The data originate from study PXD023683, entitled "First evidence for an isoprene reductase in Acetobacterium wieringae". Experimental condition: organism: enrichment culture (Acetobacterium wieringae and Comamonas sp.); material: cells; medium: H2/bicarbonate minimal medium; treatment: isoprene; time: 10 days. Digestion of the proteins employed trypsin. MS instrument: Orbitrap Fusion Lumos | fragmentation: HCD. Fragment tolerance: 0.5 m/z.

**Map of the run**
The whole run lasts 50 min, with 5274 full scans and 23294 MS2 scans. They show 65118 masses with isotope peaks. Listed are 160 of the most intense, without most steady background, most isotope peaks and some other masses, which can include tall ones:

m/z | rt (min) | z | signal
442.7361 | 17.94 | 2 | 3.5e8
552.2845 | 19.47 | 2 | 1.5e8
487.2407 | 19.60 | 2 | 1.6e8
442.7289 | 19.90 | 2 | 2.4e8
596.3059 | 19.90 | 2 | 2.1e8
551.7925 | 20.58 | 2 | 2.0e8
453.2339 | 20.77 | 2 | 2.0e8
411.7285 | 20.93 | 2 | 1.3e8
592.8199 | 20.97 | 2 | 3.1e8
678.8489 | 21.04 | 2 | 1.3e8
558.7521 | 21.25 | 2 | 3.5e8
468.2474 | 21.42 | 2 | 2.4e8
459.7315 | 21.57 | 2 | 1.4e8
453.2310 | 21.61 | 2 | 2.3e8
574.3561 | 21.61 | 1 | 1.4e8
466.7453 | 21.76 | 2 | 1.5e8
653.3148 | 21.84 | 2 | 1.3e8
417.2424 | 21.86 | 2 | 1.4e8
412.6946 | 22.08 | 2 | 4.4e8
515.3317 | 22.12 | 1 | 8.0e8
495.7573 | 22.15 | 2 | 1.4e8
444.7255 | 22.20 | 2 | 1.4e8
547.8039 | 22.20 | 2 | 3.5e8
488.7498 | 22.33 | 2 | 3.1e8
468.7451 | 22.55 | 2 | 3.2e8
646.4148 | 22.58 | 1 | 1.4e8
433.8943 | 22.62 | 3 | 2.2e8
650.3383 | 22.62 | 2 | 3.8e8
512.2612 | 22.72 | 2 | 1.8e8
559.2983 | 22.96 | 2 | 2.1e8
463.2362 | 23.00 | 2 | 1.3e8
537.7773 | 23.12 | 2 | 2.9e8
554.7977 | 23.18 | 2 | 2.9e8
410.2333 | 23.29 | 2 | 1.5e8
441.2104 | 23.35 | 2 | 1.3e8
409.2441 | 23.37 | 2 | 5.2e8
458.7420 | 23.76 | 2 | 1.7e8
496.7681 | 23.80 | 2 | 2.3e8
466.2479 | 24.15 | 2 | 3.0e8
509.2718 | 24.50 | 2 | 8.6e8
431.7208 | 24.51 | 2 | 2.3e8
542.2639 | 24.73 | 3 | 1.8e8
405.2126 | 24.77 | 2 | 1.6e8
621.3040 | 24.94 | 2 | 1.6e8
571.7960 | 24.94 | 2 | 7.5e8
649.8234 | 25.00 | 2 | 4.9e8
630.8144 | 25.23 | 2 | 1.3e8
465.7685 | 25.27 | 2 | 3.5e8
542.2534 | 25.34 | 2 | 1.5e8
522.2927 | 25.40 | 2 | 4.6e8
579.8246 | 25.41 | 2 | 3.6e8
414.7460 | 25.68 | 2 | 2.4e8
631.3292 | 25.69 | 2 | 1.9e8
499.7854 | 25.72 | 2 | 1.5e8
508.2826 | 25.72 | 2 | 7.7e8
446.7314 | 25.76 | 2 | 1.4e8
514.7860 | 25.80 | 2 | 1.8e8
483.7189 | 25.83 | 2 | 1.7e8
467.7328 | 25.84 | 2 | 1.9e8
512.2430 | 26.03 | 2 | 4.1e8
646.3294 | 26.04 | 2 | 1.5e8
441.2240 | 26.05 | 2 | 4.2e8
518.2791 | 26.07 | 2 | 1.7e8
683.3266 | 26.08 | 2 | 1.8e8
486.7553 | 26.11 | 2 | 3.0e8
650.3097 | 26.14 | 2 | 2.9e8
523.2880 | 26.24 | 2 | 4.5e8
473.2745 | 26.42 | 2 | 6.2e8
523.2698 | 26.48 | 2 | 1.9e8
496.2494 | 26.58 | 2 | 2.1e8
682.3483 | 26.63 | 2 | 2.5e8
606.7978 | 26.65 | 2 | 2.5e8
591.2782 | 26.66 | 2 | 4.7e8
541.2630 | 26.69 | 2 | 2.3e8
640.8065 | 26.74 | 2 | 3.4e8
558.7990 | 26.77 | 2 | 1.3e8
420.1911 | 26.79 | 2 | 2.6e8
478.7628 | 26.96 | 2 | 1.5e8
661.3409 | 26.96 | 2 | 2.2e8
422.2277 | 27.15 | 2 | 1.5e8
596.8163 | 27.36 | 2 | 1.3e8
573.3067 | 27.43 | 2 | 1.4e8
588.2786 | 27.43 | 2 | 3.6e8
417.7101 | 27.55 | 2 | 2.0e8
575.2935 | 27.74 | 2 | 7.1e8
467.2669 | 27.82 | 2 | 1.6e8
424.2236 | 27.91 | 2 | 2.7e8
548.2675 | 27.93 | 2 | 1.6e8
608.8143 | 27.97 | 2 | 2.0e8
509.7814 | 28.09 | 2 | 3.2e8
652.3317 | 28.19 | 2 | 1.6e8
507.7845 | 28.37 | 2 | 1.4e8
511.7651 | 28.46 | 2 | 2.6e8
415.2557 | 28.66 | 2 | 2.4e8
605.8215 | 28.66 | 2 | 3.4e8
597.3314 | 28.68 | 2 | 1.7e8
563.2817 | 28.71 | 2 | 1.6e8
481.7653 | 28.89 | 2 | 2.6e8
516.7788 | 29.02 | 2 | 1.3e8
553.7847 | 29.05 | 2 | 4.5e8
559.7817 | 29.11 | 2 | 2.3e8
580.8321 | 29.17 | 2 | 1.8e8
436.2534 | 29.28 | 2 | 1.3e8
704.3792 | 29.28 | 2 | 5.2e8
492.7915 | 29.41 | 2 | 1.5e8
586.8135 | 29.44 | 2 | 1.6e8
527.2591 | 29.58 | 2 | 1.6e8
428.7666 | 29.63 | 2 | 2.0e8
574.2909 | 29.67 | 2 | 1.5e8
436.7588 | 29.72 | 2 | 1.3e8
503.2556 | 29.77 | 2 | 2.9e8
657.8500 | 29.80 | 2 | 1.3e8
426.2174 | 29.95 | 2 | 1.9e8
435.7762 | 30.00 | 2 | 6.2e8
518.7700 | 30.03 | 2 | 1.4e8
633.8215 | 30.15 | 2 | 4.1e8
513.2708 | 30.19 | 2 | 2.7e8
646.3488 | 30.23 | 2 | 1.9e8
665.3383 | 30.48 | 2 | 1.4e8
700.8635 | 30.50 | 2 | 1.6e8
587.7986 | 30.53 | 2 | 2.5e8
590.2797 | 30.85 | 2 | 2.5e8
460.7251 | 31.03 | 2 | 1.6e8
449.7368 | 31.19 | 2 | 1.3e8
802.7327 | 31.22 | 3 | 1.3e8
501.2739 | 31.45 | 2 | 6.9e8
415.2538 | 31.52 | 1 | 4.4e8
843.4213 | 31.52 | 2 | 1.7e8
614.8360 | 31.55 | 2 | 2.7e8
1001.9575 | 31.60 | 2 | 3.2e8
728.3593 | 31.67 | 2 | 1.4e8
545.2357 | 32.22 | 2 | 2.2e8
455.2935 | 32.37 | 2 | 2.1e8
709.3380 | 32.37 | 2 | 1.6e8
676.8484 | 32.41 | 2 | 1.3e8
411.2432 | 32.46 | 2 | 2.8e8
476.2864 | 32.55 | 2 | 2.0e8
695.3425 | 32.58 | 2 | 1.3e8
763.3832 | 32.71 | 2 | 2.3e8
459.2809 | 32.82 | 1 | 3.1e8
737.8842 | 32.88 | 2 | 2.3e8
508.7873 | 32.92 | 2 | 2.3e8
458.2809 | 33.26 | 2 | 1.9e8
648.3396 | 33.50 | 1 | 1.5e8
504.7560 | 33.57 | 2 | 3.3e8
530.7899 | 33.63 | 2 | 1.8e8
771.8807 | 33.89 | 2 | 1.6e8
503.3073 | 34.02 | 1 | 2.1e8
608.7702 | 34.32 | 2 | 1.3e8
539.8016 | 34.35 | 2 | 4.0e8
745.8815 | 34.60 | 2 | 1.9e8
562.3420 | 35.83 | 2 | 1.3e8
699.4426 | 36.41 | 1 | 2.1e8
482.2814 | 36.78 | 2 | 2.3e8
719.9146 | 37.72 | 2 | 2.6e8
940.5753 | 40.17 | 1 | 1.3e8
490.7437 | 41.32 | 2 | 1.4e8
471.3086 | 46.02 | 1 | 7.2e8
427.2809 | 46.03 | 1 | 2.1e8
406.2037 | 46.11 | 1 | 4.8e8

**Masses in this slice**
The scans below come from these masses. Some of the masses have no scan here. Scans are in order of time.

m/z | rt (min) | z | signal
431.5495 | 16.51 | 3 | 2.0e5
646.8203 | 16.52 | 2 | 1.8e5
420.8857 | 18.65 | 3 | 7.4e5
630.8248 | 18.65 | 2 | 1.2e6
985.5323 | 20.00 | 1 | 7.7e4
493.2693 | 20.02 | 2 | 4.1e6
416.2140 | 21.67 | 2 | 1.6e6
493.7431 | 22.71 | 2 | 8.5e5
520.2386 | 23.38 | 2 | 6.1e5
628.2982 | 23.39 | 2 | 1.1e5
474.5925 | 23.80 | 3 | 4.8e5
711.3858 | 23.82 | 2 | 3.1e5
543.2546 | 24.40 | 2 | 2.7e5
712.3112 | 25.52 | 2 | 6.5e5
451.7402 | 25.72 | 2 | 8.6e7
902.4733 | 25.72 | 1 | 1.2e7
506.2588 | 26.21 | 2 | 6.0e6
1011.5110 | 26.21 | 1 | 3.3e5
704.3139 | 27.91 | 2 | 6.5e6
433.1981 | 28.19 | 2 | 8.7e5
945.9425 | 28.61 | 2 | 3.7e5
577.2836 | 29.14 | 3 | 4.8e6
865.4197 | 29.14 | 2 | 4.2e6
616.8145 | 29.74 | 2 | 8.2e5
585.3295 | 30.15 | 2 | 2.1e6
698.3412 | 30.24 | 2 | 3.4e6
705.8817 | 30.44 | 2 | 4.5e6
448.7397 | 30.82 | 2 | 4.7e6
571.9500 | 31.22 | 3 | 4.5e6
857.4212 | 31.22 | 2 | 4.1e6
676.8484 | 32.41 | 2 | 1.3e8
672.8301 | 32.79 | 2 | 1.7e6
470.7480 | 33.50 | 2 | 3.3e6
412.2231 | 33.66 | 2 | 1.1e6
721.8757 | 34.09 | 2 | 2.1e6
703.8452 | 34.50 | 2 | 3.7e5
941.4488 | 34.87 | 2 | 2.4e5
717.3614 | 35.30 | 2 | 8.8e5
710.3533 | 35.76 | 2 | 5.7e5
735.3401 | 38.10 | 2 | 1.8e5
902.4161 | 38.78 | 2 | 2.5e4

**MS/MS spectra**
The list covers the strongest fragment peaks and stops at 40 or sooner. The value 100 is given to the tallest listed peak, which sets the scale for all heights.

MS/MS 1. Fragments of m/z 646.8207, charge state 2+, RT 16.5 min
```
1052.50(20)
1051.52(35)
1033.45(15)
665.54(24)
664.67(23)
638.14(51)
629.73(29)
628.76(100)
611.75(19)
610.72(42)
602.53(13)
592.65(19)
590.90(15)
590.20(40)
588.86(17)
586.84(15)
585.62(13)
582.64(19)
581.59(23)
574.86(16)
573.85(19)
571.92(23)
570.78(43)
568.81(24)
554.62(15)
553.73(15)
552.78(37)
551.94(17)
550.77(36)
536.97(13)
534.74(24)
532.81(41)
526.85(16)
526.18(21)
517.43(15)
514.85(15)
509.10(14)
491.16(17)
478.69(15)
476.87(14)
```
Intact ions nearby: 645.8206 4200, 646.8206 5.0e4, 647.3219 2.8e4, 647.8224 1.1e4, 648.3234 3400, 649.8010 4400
Ion assignments: [(491.16, "y4"), (590.20, "y10^2"), (628.76, "y5"), (629.73, "y5 isotope"), (638.14, "prec-H2O^2"), (665.54, "b6"), (1051.52, "y9"), (1052.50, "y9 isotope")]
Top hit: IKNDGHHTNEK - almost certain

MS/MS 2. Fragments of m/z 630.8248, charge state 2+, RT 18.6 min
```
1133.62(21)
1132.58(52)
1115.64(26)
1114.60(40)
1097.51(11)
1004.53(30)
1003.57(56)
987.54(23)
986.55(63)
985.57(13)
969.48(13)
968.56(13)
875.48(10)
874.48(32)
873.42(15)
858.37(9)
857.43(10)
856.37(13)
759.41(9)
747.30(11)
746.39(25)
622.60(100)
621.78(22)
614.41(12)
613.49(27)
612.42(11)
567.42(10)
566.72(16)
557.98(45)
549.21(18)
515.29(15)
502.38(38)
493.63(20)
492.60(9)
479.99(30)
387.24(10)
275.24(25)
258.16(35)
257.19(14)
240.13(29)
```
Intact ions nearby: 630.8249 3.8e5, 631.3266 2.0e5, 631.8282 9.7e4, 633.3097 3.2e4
Ion assignments: [(240.13, "b2-H2O"), (257.19, "y2-H2O"), (258.16, "b2"), (275.24, "y2"), (387.24, "b3"), (502.38, "y4"), (515.29, "b4"), (557.98, "b9^2 or y9-H2O^2"), (566.72, "y9^2"), (612.42, "b5-H2O"), (621.78, "prec-H2O^2"), (746.39, "y6"), (747.30, "y6 isotope"), (759.41, "b6"), (856.37, "b7-NH3"), (873.42, "b7"), (874.48, "y7"), (875.48, "y7 isotope"), (968.56, "b8-H2O"), (969.48, "b8-NH3"), (985.57, "y8-H2O"), (986.55, "b8"), (987.54, "b8 isotope"), (1003.57, "y8"), (1004.53, "y8 isotope"), (1097.51, "b9-NH3"), (1114.60, "b9"), (1115.64, "b9 isotope"), (1132.58, "y9"), (1133.62, "y9 isotope")]
Top hit: KEEKDENIQK - almost certain

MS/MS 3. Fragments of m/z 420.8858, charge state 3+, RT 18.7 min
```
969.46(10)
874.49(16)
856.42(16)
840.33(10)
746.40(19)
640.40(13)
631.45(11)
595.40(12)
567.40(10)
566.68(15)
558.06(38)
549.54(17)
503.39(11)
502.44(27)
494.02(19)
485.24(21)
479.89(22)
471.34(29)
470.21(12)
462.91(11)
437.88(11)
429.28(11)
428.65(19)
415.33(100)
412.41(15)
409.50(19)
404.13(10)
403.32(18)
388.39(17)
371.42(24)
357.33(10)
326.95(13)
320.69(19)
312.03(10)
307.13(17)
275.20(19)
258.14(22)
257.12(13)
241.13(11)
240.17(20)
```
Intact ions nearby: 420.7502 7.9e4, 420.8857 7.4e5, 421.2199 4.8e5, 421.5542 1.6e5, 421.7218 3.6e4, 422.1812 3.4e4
The same neutral mass as scan 2, at another charge and at about the same time. The peaks in common include scan 2's y2, y6, y7 and y9^2.
Ion assignments: [(240.17, "b2-H2O"), (275.20, "y2"), (388.39, "y3"), (415.33, "prec-H2O^3"), (437.88, "y7^2"), (494.02, "b8^2"), (502.44, "y8^2 or y4"), (558.06, "b9^2"), (566.68, "y9^2"), (631.45, "y5"), (746.40, "y6"), (874.49, "y7")]
Top hit: KEEKDENIQK - almost certain

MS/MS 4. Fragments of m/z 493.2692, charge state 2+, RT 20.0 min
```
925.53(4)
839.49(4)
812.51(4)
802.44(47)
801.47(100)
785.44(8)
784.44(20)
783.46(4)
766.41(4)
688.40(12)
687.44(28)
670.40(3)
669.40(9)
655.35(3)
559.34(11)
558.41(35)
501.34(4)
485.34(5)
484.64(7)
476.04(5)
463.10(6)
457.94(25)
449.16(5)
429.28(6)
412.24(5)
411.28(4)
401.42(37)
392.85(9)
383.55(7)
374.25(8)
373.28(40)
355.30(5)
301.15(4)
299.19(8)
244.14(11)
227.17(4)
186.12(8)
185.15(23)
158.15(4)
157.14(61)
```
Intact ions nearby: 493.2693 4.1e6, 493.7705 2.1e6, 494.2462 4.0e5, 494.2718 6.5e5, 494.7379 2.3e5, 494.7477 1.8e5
Ion assignments: [(157.14, "a2"), (185.15, "b2"), (299.19, "b3"), (355.30, "y3-H2O"), (373.28, "y3"), (374.25, "y3 isotope"), (401.42, "y7^2"), (411.28, "b4-NH3"), (457.94, "y8^2"), (485.34, "b5"), (501.34, "y4"), (558.41, "y5"), (559.34, "y5 isotope"), (669.40, "y6-H2O"), (687.44, "y6"), (688.40, "y6 isotope"), (783.46, "y7-H2O"), (784.44, "y7-NH3"), (785.44, "y7-NH3 isotope"), (801.47, "y7"), (802.44, "y7 isotope"), (839.49, "b8")]
Top hit: ALNEGKPEK - almost certain

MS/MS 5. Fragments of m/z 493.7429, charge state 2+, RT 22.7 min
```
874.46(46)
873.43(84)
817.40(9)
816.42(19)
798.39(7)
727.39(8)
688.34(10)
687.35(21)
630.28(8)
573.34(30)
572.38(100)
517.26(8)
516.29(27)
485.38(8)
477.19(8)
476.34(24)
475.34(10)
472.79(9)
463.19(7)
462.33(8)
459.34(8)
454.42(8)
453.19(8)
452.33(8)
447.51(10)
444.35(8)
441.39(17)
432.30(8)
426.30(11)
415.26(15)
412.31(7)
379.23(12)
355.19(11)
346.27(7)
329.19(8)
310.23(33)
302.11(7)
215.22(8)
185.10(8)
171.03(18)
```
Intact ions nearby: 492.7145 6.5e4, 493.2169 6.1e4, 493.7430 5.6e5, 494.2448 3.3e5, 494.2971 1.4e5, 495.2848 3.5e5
Ion assignments: [(171.03, "b2"), (329.19, "y3-NH3"), (346.27, "y3"), (415.26, "b4"), (475.34, "y4"), (572.38, "y5"), (573.34, "y5 isotope"), (687.35, "y6"), (688.34, "y6 isotope"), (798.39, "y7-H2O"), (816.42, "y7"), (817.40, "y7 isotope"), (873.43, "y8"), (874.46, "y8 isotope")]
Top hit: LGEDPEQAK - almost certain

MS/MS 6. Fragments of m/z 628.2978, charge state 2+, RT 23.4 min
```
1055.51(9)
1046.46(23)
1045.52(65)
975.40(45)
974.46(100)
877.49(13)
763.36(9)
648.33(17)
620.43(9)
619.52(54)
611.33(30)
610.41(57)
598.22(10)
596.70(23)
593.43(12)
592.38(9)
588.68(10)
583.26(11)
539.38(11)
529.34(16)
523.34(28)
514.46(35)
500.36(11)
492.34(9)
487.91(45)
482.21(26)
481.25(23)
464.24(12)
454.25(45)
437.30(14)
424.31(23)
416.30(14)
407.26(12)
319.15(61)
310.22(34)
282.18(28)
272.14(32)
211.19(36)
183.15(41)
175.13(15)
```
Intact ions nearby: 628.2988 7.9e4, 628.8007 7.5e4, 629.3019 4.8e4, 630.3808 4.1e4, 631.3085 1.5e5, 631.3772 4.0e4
Ion assignments: [(175.13, "y1"), (183.15, "a2"), (211.19, "b2"), (272.14, "y2-NH3"), (282.18, "b3"), (487.91, "y8^2"), (523.34, "y9^2"), (529.34, "y4-H2O"), (619.52, "prec-H2O^2"), (648.33, "y5"), (763.36, "y6"), (877.49, "y7"), (974.46, "y8"), (975.40, "y8 isotope"), (1045.52, "y9"), (1046.46, "y9 isotope")]
Top hit: PIAPNDTEENR - almost certain

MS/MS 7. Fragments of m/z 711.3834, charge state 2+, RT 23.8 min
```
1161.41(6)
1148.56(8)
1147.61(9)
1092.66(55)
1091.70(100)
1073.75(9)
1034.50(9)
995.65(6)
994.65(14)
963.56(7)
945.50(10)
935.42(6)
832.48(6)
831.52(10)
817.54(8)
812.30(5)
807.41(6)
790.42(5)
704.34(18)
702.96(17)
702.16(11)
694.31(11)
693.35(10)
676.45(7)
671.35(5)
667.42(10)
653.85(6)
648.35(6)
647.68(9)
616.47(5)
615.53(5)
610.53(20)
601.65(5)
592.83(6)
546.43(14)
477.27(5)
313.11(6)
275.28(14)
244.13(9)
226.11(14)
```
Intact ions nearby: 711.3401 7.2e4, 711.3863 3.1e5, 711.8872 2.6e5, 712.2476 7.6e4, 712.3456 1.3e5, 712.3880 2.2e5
Ion assignments: [(275.28, "y2"), (313.11, "b3-H2O"), (546.43, "y9^2"), (610.53, "y10^2"), (615.53, "y5"), (790.42, "b7-NH3"), (807.41, "b7"), (831.52, "y7"), (832.48, "y7 isotope"), (935.42, "b8"), (994.65, "y8"), (995.65, "y8 isotope"), (1034.50, "b9"), (1073.75, "y9-H2O"), (1091.70, "y9"), (1092.66, "y9 isotope"), (1147.61, "b10"), (1148.56, "b10 isotope")]
Top hit: SDKPYTDQVIKK - almost certain

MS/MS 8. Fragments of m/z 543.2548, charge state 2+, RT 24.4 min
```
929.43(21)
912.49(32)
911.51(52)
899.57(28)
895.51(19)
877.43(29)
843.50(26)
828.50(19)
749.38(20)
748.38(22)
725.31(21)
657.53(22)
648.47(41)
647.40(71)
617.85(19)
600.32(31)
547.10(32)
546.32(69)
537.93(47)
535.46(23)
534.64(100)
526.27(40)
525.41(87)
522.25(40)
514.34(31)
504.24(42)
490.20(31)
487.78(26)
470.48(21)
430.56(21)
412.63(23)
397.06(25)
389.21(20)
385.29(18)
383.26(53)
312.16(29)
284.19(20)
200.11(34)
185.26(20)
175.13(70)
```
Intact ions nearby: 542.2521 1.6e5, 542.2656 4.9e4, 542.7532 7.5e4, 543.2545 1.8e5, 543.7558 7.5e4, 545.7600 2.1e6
Ion assignments: [(175.13, "y1"), (312.16, "y2"), (383.26, "y3"), (487.78, "y8^2"), (522.25, "b5-H2O"), (534.64, "prec-H2O^2"), (546.32, "y4"), (647.40, "y5"), (748.38, "y6"), (877.43, "y7"), (911.51, "b8"), (912.49, "b8 isotope")]
Top hit: [-17.0265]-QPETTYAHR - almost certain

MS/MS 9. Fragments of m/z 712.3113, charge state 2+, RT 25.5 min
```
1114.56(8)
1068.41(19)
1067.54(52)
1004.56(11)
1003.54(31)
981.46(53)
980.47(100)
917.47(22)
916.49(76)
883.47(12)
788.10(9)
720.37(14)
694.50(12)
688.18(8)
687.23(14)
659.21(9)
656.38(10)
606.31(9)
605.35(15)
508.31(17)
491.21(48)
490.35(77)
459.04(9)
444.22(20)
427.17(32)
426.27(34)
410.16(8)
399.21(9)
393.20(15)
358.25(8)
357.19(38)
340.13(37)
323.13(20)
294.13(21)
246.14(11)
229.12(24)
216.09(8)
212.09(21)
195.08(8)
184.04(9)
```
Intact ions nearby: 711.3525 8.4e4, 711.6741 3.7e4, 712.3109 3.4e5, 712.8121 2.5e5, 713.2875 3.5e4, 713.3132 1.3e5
Ion assignments: [(212.09, "b2-NH3"), (229.12, "b2"), (294.13, "y2"), (340.13, "b3-NH3"), (357.19, "b3"), (358.25, "b3 isotope"), (393.20, "y3"), (410.16, "b7^2"), (426.27, "b4-H2O"), (444.22, "b4"), (490.35, "y4"), (605.35, "y5"), (687.23, "b6-NH3"), (688.18, "b6-NH3 isotope"), (720.37, "y6"), (883.47, "y7"), (980.47, "y8"), (981.46, "y8 isotope"), (1067.54, "y9"), (1068.41, "y9 isotope")]
Top hit: NNQSPYDDPVM[+15.9949]K - almost certain

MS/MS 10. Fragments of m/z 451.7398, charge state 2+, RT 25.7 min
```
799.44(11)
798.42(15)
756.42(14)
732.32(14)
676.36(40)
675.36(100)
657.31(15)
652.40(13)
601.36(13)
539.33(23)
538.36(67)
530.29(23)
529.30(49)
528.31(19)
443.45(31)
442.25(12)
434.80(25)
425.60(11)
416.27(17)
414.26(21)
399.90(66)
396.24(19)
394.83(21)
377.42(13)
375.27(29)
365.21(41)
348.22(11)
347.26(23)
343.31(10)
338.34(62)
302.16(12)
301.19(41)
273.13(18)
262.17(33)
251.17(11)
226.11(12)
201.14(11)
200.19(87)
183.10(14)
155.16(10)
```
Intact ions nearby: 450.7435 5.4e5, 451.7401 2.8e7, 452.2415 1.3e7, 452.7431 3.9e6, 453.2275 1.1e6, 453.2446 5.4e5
Ion assignments: [(200.19, "a2"), (262.17, "y2"), (338.34, "y5^2"), (347.26, "b3-H2O"), (365.21, "b3"), (375.27, "y3"), (394.83, "y6^2"), (528.31, "b4"), (538.36, "y4"), (539.33, "y4 isotope"), (675.36, "y5"), (676.36, "y5 isotope"), (756.42, "b6")]
Top hit: NLHYLDK - almost certain

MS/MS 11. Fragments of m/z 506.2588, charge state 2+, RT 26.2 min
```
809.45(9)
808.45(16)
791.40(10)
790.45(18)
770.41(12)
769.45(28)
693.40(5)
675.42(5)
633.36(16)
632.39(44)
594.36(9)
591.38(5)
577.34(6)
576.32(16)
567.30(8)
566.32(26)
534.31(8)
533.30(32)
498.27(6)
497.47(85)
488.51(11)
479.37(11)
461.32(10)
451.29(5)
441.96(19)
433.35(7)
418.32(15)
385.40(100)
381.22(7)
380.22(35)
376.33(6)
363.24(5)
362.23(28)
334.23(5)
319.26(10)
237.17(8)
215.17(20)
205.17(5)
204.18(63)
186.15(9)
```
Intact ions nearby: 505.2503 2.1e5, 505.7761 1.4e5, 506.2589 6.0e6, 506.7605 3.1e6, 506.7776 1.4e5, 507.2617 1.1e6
Ion assignments: [(186.15, "y2-H2O"), (204.18, "y2"), (215.17, "a2"), (319.26, "y3"), (362.23, "b3-H2O"), (376.33, "y7-H2O^2"), (380.22, "b3"), (381.22, "b3 isotope"), (385.40, "y7^2"), (418.32, "y4"), (441.96, "y8^2"), (451.29, "a4"), (461.32, "b4-H2O"), (479.37, "b4"), (497.47, "prec-H2O^2"), (533.30, "y5"), (534.31, "y5 isotope"), (566.32, "a5"), (576.32, "b5-H2O"), (594.36, "b5"), (632.39, "y6"), (633.36, "y6 isotope"), (675.42, "b6-H2O"), (693.40, "b6"), (769.45, "y7"), (770.41, "y7 isotope"), (790.45, "b7-H2O"), (791.40, "b7-H2O isotope"), (808.45, "b7"), (809.45, "b7 isotope")]
Top hit: ELHVDVDGK - almost certain

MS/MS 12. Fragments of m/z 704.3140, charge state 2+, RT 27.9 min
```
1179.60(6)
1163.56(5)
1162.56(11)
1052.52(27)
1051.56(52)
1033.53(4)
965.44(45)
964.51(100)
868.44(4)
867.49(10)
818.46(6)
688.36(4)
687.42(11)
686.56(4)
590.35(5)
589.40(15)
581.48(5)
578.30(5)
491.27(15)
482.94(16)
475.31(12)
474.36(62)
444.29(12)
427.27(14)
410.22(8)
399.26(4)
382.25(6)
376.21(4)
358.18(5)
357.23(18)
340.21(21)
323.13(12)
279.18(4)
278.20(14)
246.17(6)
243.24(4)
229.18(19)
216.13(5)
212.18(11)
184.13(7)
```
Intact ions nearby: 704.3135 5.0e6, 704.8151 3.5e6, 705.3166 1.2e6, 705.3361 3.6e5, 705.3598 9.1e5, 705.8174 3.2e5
Relative to scan 9, the neutral mass is about 15.99 Da lighter. The peaks in common include scan 9's b2, b3 and b4. Shifted by that mass: scan 9's y2 to 278.20, y4 to 474.36, y5 to 589.40, y7 to 867.49, y8 to 964.51.
Ion assignments: [(212.18, "b2-NH3"), (229.18, "b2"), (278.20, "y2"), (340.21, "b3-NH3"), (357.23, "b3"), (358.18, "b3 isotope"), (427.27, "b4-NH3"), (444.29, "b4"), (474.36, "y4"), (475.31, "y4 isotope"), (482.94, "y8^2"), (581.48, "y10-H2O^2"), (589.40, "y5"), (687.42, "y6-NH3 or b6-NH3"), (867.49, "y7"), (868.44, "y7 isotope"), (964.51, "y8"), (965.44, "y8 isotope"), (1033.53, "y9-H2O"), (1051.56, "y9"), (1052.52, "y9 isotope"), (1162.56, "y10-NH3"), (1163.56, "y10-NH3 isotope"), (1179.60, "y10")]
Top hit: NNQSPYDDPVMK - almost certain

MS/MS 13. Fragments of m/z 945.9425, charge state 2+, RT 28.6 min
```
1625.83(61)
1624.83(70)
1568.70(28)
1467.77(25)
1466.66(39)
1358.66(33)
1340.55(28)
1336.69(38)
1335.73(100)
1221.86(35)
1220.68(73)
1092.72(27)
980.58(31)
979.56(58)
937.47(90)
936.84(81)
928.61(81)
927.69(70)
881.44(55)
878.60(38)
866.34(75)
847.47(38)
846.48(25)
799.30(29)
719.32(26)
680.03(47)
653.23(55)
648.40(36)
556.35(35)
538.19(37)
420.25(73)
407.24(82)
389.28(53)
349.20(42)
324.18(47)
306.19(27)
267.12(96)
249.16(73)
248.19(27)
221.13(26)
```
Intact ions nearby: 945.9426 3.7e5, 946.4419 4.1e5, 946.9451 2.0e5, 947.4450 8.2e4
Ion assignments: [(248.19, "y2"), (249.16, "b2-H2O"), (267.12, "b2"), (306.19, "b3-H2O"), (324.18, "b3"), (349.20, "y3"), (407.24, "b4-H2O"), (420.25, "y4"), (538.19, "b5-H2O"), (556.35, "b5"), (648.40, "y6"), (653.23, "b6-H2O"), (680.03, "b13^2"), (799.30, "b8"), (878.60, "y8"), (881.44, "y17^2"), (936.84, "prec-H2O^2"), (979.56, "y9"), (980.58, "y9 isotope"), (1092.72, "y10"), (1220.68, "y12"), (1221.86, "y12 isotope"), (1335.73, "y13"), (1336.69, "y13 isotope"), (1340.55, "b13-H2O"), (1358.66, "b13"), (1466.66, "y14"), (1467.77, "y14 isotope"), (1624.83, "y16"), (1625.83, "y16 isotope")]
Top hit: EHGTMN[+0.9840]GAITTEDIATTK - almost certain

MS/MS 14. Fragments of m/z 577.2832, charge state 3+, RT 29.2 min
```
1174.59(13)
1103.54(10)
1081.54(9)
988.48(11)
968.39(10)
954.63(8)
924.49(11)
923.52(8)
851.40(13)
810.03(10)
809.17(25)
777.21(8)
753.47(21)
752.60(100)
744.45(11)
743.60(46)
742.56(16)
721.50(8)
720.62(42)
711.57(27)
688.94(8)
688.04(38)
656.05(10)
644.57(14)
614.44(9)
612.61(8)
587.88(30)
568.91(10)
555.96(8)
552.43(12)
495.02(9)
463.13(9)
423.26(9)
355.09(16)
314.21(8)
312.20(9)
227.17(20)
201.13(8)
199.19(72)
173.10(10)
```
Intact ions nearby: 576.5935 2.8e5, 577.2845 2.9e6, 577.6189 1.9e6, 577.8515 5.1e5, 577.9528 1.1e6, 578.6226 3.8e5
Ion assignments: [(199.19, "a2"), (227.17, "b2"), (314.21, "b6^2"), (423.26, "y3"), (495.02, "y8^2"), (552.43, "y9^2"), (587.88, "y10^2"), (644.57, "y11^2"), (688.04, "y12^2"), (742.56, "b7"), (743.60, "y13-H2O^2"), (752.60, "y13^2"), (809.17, "y14^2"), (851.40, "y7"), (988.48, "y8"), (1103.54, "y9"), (1174.59, "y10")]
Top hit: LIESIADHDEAIM[+15.9949]EK - almost certain

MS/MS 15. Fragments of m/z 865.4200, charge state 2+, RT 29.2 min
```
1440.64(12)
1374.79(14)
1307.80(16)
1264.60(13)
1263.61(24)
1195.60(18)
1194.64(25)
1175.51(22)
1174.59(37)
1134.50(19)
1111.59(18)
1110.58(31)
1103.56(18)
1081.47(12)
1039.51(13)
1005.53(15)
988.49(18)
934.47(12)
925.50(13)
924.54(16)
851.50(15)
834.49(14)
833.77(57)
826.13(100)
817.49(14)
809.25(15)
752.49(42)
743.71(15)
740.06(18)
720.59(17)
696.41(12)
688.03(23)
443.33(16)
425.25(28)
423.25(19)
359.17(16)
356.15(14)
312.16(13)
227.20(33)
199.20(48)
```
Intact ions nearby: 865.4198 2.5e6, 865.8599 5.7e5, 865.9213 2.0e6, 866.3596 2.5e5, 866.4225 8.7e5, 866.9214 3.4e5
Same neutral mass as scan 14, at another charge and at about the same time. Recurring here: scan 14's y3, y7, y8, y9, y10, y12^2, y13^2 and y14^2.
Ion assignments: [(199.20, "a2"), (227.20, "b2"), (356.15, "b3"), (423.25, "y3"), (425.25, "b4-H2O"), (443.33, "b4"), (688.03, "y12^2"), (752.49, "y13^2"), (809.25, "y14^2"), (834.49, "y7-NH3"), (851.50, "y7"), (988.49, "y8"), (1103.56, "y9"), (1174.59, "y10"), (1175.51, "y10 isotope"), (1194.64, "b11"), (1195.60, "b11 isotope"), (1307.80, "b12"), (1374.79, "y12")]
Top hit: LIESIADHDEAIM[+15.9949]EK - almost certain

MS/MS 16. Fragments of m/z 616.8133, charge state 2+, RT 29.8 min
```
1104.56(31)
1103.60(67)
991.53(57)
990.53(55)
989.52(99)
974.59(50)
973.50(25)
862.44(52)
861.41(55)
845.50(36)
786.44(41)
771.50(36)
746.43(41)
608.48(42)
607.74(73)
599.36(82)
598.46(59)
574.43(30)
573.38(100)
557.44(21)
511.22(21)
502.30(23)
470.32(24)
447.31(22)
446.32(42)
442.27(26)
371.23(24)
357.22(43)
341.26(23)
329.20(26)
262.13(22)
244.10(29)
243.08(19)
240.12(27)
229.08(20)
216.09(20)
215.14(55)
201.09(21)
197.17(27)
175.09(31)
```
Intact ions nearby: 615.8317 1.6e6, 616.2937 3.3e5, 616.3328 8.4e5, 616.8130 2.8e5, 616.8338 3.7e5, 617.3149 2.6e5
Ion assignments: [(201.09, "y2-NH3"), (371.23, "b4"), (502.30, "y5-NH3"), (599.36, "b6"), (607.74, "prec-H2O^2"), (771.50, "b8"), (862.44, "y8"), (973.50, "y9-H2O"), (991.53, "y9")]
Top hit: AAVEEVN[+0.9840]GLMAK - about even

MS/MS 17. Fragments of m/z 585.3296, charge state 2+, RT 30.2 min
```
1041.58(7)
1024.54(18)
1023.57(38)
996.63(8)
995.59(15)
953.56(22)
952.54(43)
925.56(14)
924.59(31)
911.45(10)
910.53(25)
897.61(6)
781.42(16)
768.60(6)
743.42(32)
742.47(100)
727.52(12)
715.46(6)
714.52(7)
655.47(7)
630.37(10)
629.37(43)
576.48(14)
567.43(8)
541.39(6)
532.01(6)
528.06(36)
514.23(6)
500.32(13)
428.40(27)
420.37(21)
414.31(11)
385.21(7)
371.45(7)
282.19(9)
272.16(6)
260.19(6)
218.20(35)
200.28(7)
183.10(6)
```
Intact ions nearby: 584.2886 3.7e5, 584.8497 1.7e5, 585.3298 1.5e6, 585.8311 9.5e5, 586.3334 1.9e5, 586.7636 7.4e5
Ion assignments: [(200.28, "y2-H2O"), (218.20, "y2"), (272.16, "b2"), (385.21, "b3"), (420.37, "b7^2"), (428.40, "y4"), (500.32, "b4"), (528.06, "y9^2"), (541.39, "y5"), (576.48, "prec-H2O^2"), (629.37, "b5"), (630.37, "b5 isotope"), (714.52, "a6"), (742.47, "b6"), (743.42, "b6 isotope"), (768.60, "y7-NH3"), (924.59, "a8"), (952.54, "b8"), (953.56, "b8 isotope"), (995.59, "a9"), (1023.57, "b9"), (1024.54, "b9 isotope")]
Top hit: DRIDEIPIAK - almost certain

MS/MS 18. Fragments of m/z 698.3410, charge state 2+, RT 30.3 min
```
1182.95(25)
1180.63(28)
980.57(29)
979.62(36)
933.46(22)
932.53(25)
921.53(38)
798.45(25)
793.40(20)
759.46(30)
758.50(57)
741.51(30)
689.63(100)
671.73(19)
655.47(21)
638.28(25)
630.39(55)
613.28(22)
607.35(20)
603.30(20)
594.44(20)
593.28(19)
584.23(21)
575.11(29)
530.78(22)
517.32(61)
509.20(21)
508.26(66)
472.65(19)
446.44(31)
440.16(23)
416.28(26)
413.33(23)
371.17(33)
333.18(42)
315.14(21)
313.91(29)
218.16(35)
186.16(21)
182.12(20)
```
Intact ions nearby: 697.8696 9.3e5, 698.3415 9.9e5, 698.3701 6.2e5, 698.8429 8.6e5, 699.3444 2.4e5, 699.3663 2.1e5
Ion assignments: [(218.16, "y2"), (333.18, "y3"), (371.17, "b4-NH3"), (446.44, "y4"), (630.39, "y6"), (638.28, "b6"), (689.63, "prec-H2O^2"), (758.50, "y7"), (759.46, "y7 isotope"), (921.53, "y8"), (932.53, "b9-H2O"), (1180.63, "y11")]
Top hit: QSDGSYQAIIDAK - almost certain

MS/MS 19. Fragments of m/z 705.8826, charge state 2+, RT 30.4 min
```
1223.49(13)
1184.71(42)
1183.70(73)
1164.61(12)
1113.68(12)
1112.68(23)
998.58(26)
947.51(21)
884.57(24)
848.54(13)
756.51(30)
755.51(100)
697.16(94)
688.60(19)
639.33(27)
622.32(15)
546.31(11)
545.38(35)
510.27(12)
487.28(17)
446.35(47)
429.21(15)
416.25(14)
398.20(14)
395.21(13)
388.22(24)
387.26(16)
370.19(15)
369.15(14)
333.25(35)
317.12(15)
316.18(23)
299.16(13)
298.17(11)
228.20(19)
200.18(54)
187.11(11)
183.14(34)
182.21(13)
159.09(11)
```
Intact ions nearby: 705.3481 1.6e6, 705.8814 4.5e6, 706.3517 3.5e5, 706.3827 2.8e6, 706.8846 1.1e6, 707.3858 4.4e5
Ion assignments: [(200.18, "a2"), (228.20, "b2"), (299.16, "b3"), (316.18, "y3-NH3"), (333.25, "y3"), (395.21, "b4-H2O"), (429.21, "y4-NH3"), (446.35, "y4"), (510.27, "b5-NH3"), (545.38, "y5"), (546.31, "y5 isotope"), (639.33, "b6-NH3"), (697.16, "prec-H2O^2"), (755.51, "y7"), (756.51, "y7 isotope"), (848.54, "b8-H2O"), (884.57, "y8"), (947.51, "b9-H2O"), (998.58, "y9"), (1112.68, "y10"), (1113.68, "y10 isotope"), (1183.70, "y11"), (1184.71, "y11 isotope")]
Top hit: QVANNEPIVLGEK - almost certain

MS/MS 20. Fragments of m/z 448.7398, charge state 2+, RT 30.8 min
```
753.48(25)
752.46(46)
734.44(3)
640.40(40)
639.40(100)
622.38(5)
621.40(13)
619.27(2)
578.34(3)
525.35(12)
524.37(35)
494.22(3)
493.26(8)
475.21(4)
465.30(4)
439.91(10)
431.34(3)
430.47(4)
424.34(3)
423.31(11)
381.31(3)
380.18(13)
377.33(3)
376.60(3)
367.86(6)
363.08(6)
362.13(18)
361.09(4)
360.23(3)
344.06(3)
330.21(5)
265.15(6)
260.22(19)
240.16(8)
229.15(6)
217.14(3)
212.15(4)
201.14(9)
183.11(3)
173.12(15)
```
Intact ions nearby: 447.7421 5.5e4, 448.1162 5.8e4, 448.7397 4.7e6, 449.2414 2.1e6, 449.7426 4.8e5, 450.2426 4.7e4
Ion assignments: [(240.16, "b3-H2O"), (260.22, "y2"), (423.31, "y3"), (424.34, "y3 isotope"), (439.91, "prec-H2O^2"), (524.37, "y4"), (525.35, "y4 isotope"), (619.27, "b6-H2O"), (621.40, "y5-H2O"), (639.40, "y5"), (640.40, "y5 isotope"), (734.44, "y6-H2O"), (752.46, "y6"), (753.48, "y6 isotope")]
Top hit: GSLDTYLK - almost certain

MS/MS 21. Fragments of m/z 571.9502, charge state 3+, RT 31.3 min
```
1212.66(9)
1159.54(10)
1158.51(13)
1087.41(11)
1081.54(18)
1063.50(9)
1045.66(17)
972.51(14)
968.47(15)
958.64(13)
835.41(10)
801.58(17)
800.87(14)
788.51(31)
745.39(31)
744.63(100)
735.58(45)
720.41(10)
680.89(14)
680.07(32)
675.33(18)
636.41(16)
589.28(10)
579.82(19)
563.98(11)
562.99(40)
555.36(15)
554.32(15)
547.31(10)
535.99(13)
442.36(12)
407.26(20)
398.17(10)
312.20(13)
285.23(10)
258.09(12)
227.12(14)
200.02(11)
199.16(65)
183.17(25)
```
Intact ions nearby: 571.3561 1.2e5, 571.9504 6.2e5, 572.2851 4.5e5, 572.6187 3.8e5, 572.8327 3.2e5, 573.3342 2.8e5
Relative to scan 15, this peptide measures about 16.00 Da lighter. Shared peaks include scan 15's b2. Moved by the same mass: that scan's y3 to 407.26, y7 to 835.41, y8 to 972.51, y9 to 1087.41, y10 to 1158.51.
Ion assignments: [(199.16, "a2"), (227.12, "b2"), (407.26, "y3"), (579.82, "y10^2"), (636.41, "y11^2"), (680.07, "y12^2"), (720.41, "y6"), (735.58, "y13-H2O^2"), (744.63, "y13^2"), (800.87, "y14^2"), (835.41, "y7"), (972.51, "y8"), (1087.41, "y9"), (1158.51, "y10"), (1159.54, "y10 isotope")]
Top hit: LIESIADHDEAIMEK - almost certain

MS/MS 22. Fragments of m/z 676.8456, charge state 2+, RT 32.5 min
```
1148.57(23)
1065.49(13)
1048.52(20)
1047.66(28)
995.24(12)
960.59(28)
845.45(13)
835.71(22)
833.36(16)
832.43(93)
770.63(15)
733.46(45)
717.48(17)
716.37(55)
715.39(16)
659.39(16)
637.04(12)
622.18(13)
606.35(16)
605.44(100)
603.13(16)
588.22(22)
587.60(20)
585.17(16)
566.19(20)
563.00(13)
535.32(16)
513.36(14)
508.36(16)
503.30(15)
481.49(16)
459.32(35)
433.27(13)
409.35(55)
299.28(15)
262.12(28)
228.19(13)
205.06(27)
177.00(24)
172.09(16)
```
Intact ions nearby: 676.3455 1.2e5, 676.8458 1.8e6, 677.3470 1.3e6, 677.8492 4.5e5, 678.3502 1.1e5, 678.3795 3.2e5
Ion assignments: [(177.00, "a2"), (205.06, "b2"), (262.12, "y2"), (409.35, "y3"), (503.30, "b5-H2O"), (508.36, "y4"), (605.44, "y5"), (606.35, "y5 isotope"), (715.39, "y6-H2O"), (716.37, "y6-NH3"), (717.48, "y6-NH3 isotope"), (733.46, "y6"), (832.43, "y7"), (833.36, "y7 isotope"), (845.45, "b8"), (960.59, "y8"), (1047.66, "y9"), (1048.52, "y9 isotope"), (1148.57, "y10")]
Top hit: GFTSQVQPVFDK - almost certain

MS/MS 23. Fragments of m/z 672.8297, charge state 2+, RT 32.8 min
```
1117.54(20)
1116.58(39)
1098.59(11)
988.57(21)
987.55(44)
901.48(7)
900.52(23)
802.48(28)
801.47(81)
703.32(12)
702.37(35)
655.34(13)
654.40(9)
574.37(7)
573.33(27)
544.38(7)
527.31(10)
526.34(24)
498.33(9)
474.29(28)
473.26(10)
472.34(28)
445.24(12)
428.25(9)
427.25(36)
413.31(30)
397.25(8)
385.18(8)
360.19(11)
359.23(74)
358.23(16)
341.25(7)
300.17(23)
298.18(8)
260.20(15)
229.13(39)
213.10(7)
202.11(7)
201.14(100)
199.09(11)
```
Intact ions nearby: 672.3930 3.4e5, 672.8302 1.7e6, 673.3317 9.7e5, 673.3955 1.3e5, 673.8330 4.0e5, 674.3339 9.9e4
Ion assignments: [(201.14, "a2"), (229.13, "b2"), (341.25, "y3-H2O"), (358.23, "b3"), (359.23, "y3"), (360.19, "y3 isotope"), (427.25, "b4-H2O"), (428.25, "b4-H2O isotope"), (445.24, "b4"), (474.29, "y4"), (526.34, "b5-H2O"), (527.31, "b5-H2O isotope"), (544.38, "b5"), (573.33, "y5"), (574.37, "y5 isotope"), (702.37, "y6"), (703.32, "y6 isotope"), (801.47, "y7"), (802.48, "y7 isotope"), (900.52, "y8"), (901.48, "y8 isotope"), (987.55, "y9"), (988.57, "y9 isotope"), (1098.59, "y10-H2O"), (1116.58, "y10"), (1117.54, "y10 isotope")]
Top hit: DIESVVEVDPDK - almost certain

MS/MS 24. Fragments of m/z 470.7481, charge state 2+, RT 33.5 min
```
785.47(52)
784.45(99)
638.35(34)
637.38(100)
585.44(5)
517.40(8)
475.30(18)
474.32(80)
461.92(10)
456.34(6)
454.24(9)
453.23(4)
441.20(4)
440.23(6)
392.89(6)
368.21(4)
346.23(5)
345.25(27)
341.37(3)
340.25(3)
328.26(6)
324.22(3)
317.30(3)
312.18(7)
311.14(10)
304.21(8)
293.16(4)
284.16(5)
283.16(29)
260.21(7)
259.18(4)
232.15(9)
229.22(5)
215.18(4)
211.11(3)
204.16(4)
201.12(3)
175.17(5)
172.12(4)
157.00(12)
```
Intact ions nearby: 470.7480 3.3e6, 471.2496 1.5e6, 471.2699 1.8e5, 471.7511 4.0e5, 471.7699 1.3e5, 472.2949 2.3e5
Ion assignments: [(157.00, "b2"), (175.17, "y1"), (215.18, "y2-NH3"), (232.15, "y2"), (304.21, "b3"), (328.26, "y3-NH3"), (345.25, "y3"), (392.89, "y6^2"), (456.34, "y4-H2O"), (461.92, "prec-H2O^2"), (474.32, "y4"), (475.30, "y4 isotope"), (637.38, "y5"), (638.35, "y5 isotope"), (784.45, "y6"), (785.47, "y6 isotope")]
Top hit: GVFYELGR - almost certain

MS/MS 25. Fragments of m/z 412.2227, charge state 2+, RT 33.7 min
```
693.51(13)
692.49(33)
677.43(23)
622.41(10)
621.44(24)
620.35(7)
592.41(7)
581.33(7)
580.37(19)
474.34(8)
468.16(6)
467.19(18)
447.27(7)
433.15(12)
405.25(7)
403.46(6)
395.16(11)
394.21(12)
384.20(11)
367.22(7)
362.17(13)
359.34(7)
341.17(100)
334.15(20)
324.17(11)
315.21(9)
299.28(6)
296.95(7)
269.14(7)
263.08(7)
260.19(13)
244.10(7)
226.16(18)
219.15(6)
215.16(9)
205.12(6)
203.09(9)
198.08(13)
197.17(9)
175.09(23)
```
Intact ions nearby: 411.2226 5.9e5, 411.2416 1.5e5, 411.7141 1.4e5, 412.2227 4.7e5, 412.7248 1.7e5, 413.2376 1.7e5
Ion assignments: [(175.09, "a2"), (203.09, "b2"), (260.19, "y2"), (341.17, "y3-H2O"), (359.34, "y3"), (403.46, "prec-H2O^2"), (447.27, "b4-H2O"), (474.34, "y4"), (621.44, "y5"), (622.41, "y5 isotope"), (677.43, "b6"), (692.49, "y6"), (693.51, "y6 isotope")]
Top hit: MAFDVIK - highly likely

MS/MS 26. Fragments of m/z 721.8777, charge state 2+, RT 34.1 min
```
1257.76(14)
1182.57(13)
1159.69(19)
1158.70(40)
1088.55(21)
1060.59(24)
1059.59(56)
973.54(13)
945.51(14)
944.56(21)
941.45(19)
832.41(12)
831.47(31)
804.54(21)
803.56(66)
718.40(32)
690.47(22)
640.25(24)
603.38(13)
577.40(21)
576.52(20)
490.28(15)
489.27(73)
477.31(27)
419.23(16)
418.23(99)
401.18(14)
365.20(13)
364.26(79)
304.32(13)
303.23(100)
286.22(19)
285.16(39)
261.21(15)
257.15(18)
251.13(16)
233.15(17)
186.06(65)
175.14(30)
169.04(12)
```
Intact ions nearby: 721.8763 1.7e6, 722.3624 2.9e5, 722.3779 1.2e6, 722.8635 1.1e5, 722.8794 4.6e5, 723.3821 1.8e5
Ion assignments: [(169.04, "b2-NH3"), (186.06, "b2"), (257.15, "a3"), (285.16, "b3"), (303.23, "y3"), (401.18, "y4-NH3"), (418.23, "y4"), (419.23, "y4 isotope"), (489.27, "y5"), (490.28, "y5 isotope"), (603.38, "y6"), (718.40, "y7"), (831.47, "y8"), (832.41, "y8 isotope"), (944.56, "y9"), (945.51, "y9 isotope"), (1059.59, "y10"), (1060.59, "y10 isotope"), (1158.70, "y11"), (1159.69, "y11 isotope"), (1257.76, "y12")]
Top hit: GQVVDLIDNADGVK - almost certain

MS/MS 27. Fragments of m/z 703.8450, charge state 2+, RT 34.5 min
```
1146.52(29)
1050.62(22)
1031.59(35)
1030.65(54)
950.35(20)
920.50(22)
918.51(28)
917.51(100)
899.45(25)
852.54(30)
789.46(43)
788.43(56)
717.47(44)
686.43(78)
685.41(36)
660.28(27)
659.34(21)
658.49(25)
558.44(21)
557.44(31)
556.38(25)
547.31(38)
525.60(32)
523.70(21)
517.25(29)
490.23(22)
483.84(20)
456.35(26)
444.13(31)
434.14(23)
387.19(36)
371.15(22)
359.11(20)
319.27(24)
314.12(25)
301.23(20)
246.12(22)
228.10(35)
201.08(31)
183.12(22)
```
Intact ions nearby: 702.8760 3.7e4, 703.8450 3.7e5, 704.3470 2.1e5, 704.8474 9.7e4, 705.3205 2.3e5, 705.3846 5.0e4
Ion assignments: [(228.10, "b3-H2O"), (246.12, "b3"), (301.23, "y3-H2O"), (319.27, "y3"), (359.11, "b4-H2O or y7^2"), (434.14, "y4"), (490.23, "b5"), (547.31, "y5"), (660.28, "y6"), (717.47, "y7"), (788.43, "y8"), (899.45, "y9-H2O"), (917.51, "y9"), (918.51, "y9 isotope"), (1030.65, "y10"), (1031.59, "y10 isotope")]
Top hit: GTSMIEAGILDGDK - almost certain

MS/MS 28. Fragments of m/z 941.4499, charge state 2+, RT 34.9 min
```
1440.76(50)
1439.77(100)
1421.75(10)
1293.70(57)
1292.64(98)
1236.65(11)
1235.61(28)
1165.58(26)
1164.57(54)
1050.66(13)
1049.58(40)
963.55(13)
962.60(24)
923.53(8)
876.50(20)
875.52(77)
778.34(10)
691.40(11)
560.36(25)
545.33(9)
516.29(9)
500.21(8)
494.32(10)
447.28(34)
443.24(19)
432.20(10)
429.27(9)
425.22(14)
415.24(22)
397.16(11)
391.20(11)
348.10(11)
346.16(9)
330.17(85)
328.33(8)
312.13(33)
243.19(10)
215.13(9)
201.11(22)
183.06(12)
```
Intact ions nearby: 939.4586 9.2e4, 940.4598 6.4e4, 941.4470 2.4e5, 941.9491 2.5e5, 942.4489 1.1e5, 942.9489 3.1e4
Ion assignments: [(183.06, "b2-H2O"), (201.11, "b2"), (312.13, "b3-H2O"), (330.17, "b3"), (346.16, "y3"), (415.24, "a4"), (425.22, "b4-H2O"), (429.27, "y4-H2O"), (443.24, "b4"), (447.28, "y4"), (516.29, "y10-H2O^2"), (560.36, "y5"), (691.40, "y6"), (778.34, "y7"), (875.52, "y8"), (876.50, "y8 isotope"), (962.60, "y9"), (963.55, "y9 isotope"), (1049.58, "y10"), (1050.66, "y10 isotope"), (1164.57, "y11"), (1165.58, "y11 isotope"), (1235.61, "y12"), (1236.65, "y12 isotope"), (1292.64, "y13"), (1293.70, "y13 isotope"), (1421.75, "y14-H2O"), (1439.77, "y14"), (1440.76, "y14 isotope")]
Top hit: EAEIFGADSSPSMLTQAK - almost certain

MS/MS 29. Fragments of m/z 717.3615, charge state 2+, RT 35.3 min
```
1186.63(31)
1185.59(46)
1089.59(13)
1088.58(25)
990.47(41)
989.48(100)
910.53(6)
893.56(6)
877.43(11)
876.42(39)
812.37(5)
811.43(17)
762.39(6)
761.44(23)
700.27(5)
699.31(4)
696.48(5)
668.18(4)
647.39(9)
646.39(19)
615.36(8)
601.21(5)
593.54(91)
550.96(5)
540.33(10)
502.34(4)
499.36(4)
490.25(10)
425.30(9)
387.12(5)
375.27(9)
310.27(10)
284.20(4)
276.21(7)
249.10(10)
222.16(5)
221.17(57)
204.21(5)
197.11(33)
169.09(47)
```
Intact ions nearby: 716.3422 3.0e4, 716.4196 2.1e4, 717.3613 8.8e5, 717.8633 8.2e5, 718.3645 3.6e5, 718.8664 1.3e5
Ion assignments: [(221.17, "a2"), (249.10, "b2"), (276.21, "y2"), (375.27, "y3"), (490.25, "y4"), (540.33, "b5-H2O"), (593.54, "y11^2"), (646.39, "y6"), (647.39, "y6 isotope"), (761.44, "y7"), (762.39, "y7 isotope"), (876.42, "y8"), (877.43, "y8 isotope"), (989.48, "y9"), (990.47, "y9 isotope"), (1088.58, "y10"), (1089.59, "y10 isotope"), (1185.59, "y11"), (1186.63, "y11 isotope")]
Top hit: TFPVLDDGVDVEK - almost certain

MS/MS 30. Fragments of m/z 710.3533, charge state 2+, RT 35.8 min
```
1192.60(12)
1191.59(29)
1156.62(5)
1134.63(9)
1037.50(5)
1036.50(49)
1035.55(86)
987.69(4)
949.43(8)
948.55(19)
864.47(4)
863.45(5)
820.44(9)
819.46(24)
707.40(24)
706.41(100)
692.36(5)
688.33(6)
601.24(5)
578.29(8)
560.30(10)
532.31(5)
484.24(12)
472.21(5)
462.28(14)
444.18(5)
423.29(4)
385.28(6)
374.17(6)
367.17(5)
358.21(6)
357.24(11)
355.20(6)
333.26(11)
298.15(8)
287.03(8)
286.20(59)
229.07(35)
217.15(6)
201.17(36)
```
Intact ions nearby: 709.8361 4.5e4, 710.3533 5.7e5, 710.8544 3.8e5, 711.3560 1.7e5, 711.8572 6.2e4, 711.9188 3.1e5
Ion assignments: [(201.17, "a2"), (229.07, "b2"), (286.20, "b3"), (333.26, "y3"), (357.24, "a4"), (367.17, "b4-H2O"), (385.28, "b4"), (462.28, "y4"), (472.21, "b5"), (601.24, "b6"), (688.33, "y6-H2O"), (706.41, "y6"), (707.40, "y6 isotope"), (819.46, "y7"), (820.44, "y7 isotope"), (948.55, "y8"), (949.43, "y8 isotope"), (1035.55, "y9"), (1036.50, "y9 isotope"), (1134.63, "y10"), (1191.59, "y11"), (1192.60, "y11 isotope")]
Top hit: DLGVSEIPFEGEK - almost certain

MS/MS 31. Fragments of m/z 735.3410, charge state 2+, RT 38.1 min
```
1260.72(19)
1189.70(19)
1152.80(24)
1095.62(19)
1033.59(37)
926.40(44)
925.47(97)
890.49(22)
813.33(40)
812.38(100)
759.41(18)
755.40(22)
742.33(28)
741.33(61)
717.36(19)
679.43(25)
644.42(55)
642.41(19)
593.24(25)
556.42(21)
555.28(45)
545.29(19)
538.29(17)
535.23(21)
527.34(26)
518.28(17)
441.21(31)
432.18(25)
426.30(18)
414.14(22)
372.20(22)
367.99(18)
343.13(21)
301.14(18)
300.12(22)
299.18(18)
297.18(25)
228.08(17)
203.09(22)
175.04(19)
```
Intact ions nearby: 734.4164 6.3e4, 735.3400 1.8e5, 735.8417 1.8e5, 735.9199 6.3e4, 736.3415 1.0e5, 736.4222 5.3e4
Ion assignments: [(175.04, "a2"), (203.09, "b2"), (300.12, "b3-H2O"), (414.14, "b5-H2O"), (432.18, "b5"), (441.21, "y3"), (538.29, "y4-NH3"), (545.29, "b6"), (555.28, "y4"), (556.42, "y4 isotope"), (741.33, "y5"), (742.33, "y5 isotope"), (812.38, "y6"), (813.33, "y6 isotope"), (925.47, "y7"), (926.40, "y7 isotope"), (1095.62, "y9")]
Top hit: DSDGGLIAWNYMK - almost certain

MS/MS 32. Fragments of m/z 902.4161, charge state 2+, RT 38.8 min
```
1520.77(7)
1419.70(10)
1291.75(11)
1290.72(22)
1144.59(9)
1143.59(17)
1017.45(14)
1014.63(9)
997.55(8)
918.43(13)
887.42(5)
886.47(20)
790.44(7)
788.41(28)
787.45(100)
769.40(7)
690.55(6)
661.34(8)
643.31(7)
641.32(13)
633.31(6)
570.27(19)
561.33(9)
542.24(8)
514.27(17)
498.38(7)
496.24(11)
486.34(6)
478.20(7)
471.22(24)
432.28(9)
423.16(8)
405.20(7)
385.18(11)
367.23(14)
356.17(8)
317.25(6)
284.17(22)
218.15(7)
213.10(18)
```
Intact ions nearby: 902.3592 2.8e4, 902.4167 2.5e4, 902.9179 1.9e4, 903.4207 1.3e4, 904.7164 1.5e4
Ion assignments: [(213.10, "b2"), (218.15, "y2"), (284.17, "b3"), (317.25, "y3"), (367.23, "b4-H2O"), (385.18, "b4"), (432.28, "y4"), (486.34, "a5"), (496.24, "b5-H2O"), (514.27, "b5"), (561.33, "y5"), (633.31, "a6"), (643.31, "b6-H2O"), (661.34, "b6"), (690.55, "y6"), (769.40, "y7-H2O"), (787.45, "y7"), (788.41, "y7 isotope"), (790.44, "b7"), (886.47, "y8"), (887.42, "y8 isotope"), (918.43, "b8"), (997.55, "y9-NH3"), (1014.63, "y9"), (1017.45, "b9"), (1143.59, "y10"), (1144.59, "y10 isotope"), (1290.72, "y11"), (1291.75, "y11 isotope"), (1419.70, "y12"), (1520.77, "y13")]
Top hit: PDATEFEQVPEEDVAK - almost certain

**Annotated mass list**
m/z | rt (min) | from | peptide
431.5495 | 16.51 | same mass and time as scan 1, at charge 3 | IKNDGHHTNEK
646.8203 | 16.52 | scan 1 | IKNDGHHTNEK
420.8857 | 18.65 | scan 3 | KEEKDENIQK
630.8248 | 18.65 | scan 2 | KEEKDENIQK
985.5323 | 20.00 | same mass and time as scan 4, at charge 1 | ALNEGKPEK
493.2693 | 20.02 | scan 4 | ALNEGKPEK
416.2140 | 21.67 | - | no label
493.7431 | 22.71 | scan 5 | LGEDPEQAK
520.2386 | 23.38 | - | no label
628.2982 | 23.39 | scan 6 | PIAPNDTEENR
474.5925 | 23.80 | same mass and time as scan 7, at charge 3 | SDKPYTDQVIKK
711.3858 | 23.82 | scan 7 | SDKPYTDQVIKK
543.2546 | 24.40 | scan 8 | [-17.0265]-QPETTYAHR
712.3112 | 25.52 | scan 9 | NNQSPYDDPVM[+15.9949]K
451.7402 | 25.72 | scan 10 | NLHYLDK
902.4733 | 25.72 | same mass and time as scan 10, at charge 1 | NLHYLDK
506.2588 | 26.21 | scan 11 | ELHVDVDGK
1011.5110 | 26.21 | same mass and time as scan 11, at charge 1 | ELHVDVDGK
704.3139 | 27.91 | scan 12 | NNQSPYDDPVMK
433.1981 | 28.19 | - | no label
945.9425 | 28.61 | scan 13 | EHGTMN[+0.9840]GAITTEDIATTK
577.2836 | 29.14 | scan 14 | LIESIADHDEAIM[+15.9949]EK
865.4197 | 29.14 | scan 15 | LIESIADHDEAIM[+15.9949]EK
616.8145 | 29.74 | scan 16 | AAVEEVN[+0.9840]GLMAK (only a guess)
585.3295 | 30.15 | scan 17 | DRIDEIPIAK
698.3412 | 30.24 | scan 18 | QSDGSYQAIIDAK
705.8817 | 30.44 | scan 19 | QVANNEPIVLGEK
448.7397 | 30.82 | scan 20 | GSLDTYLK
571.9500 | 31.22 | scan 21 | LIESIADHDEAIMEK
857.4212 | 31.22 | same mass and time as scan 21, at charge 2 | LIESIADHDEAIMEK
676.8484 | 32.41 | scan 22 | GFTSQVQPVFDK
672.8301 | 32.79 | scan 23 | DIESVVEVDPDK
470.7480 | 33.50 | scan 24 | GVFYELGR
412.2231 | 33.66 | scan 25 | MAFDVIK
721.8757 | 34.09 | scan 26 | GQVVDLIDNADGVK
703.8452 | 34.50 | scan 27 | GTSMIEAGILDGDK
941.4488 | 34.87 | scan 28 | EAEIFGADSSPSMLTQAK
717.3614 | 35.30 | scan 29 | TFPVLDDGVDVEK
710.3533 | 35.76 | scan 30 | DLGVSEIPFEGEK
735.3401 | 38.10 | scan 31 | DSDGGLIAWNYMK
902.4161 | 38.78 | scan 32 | PDATEFEQVPEEDVAK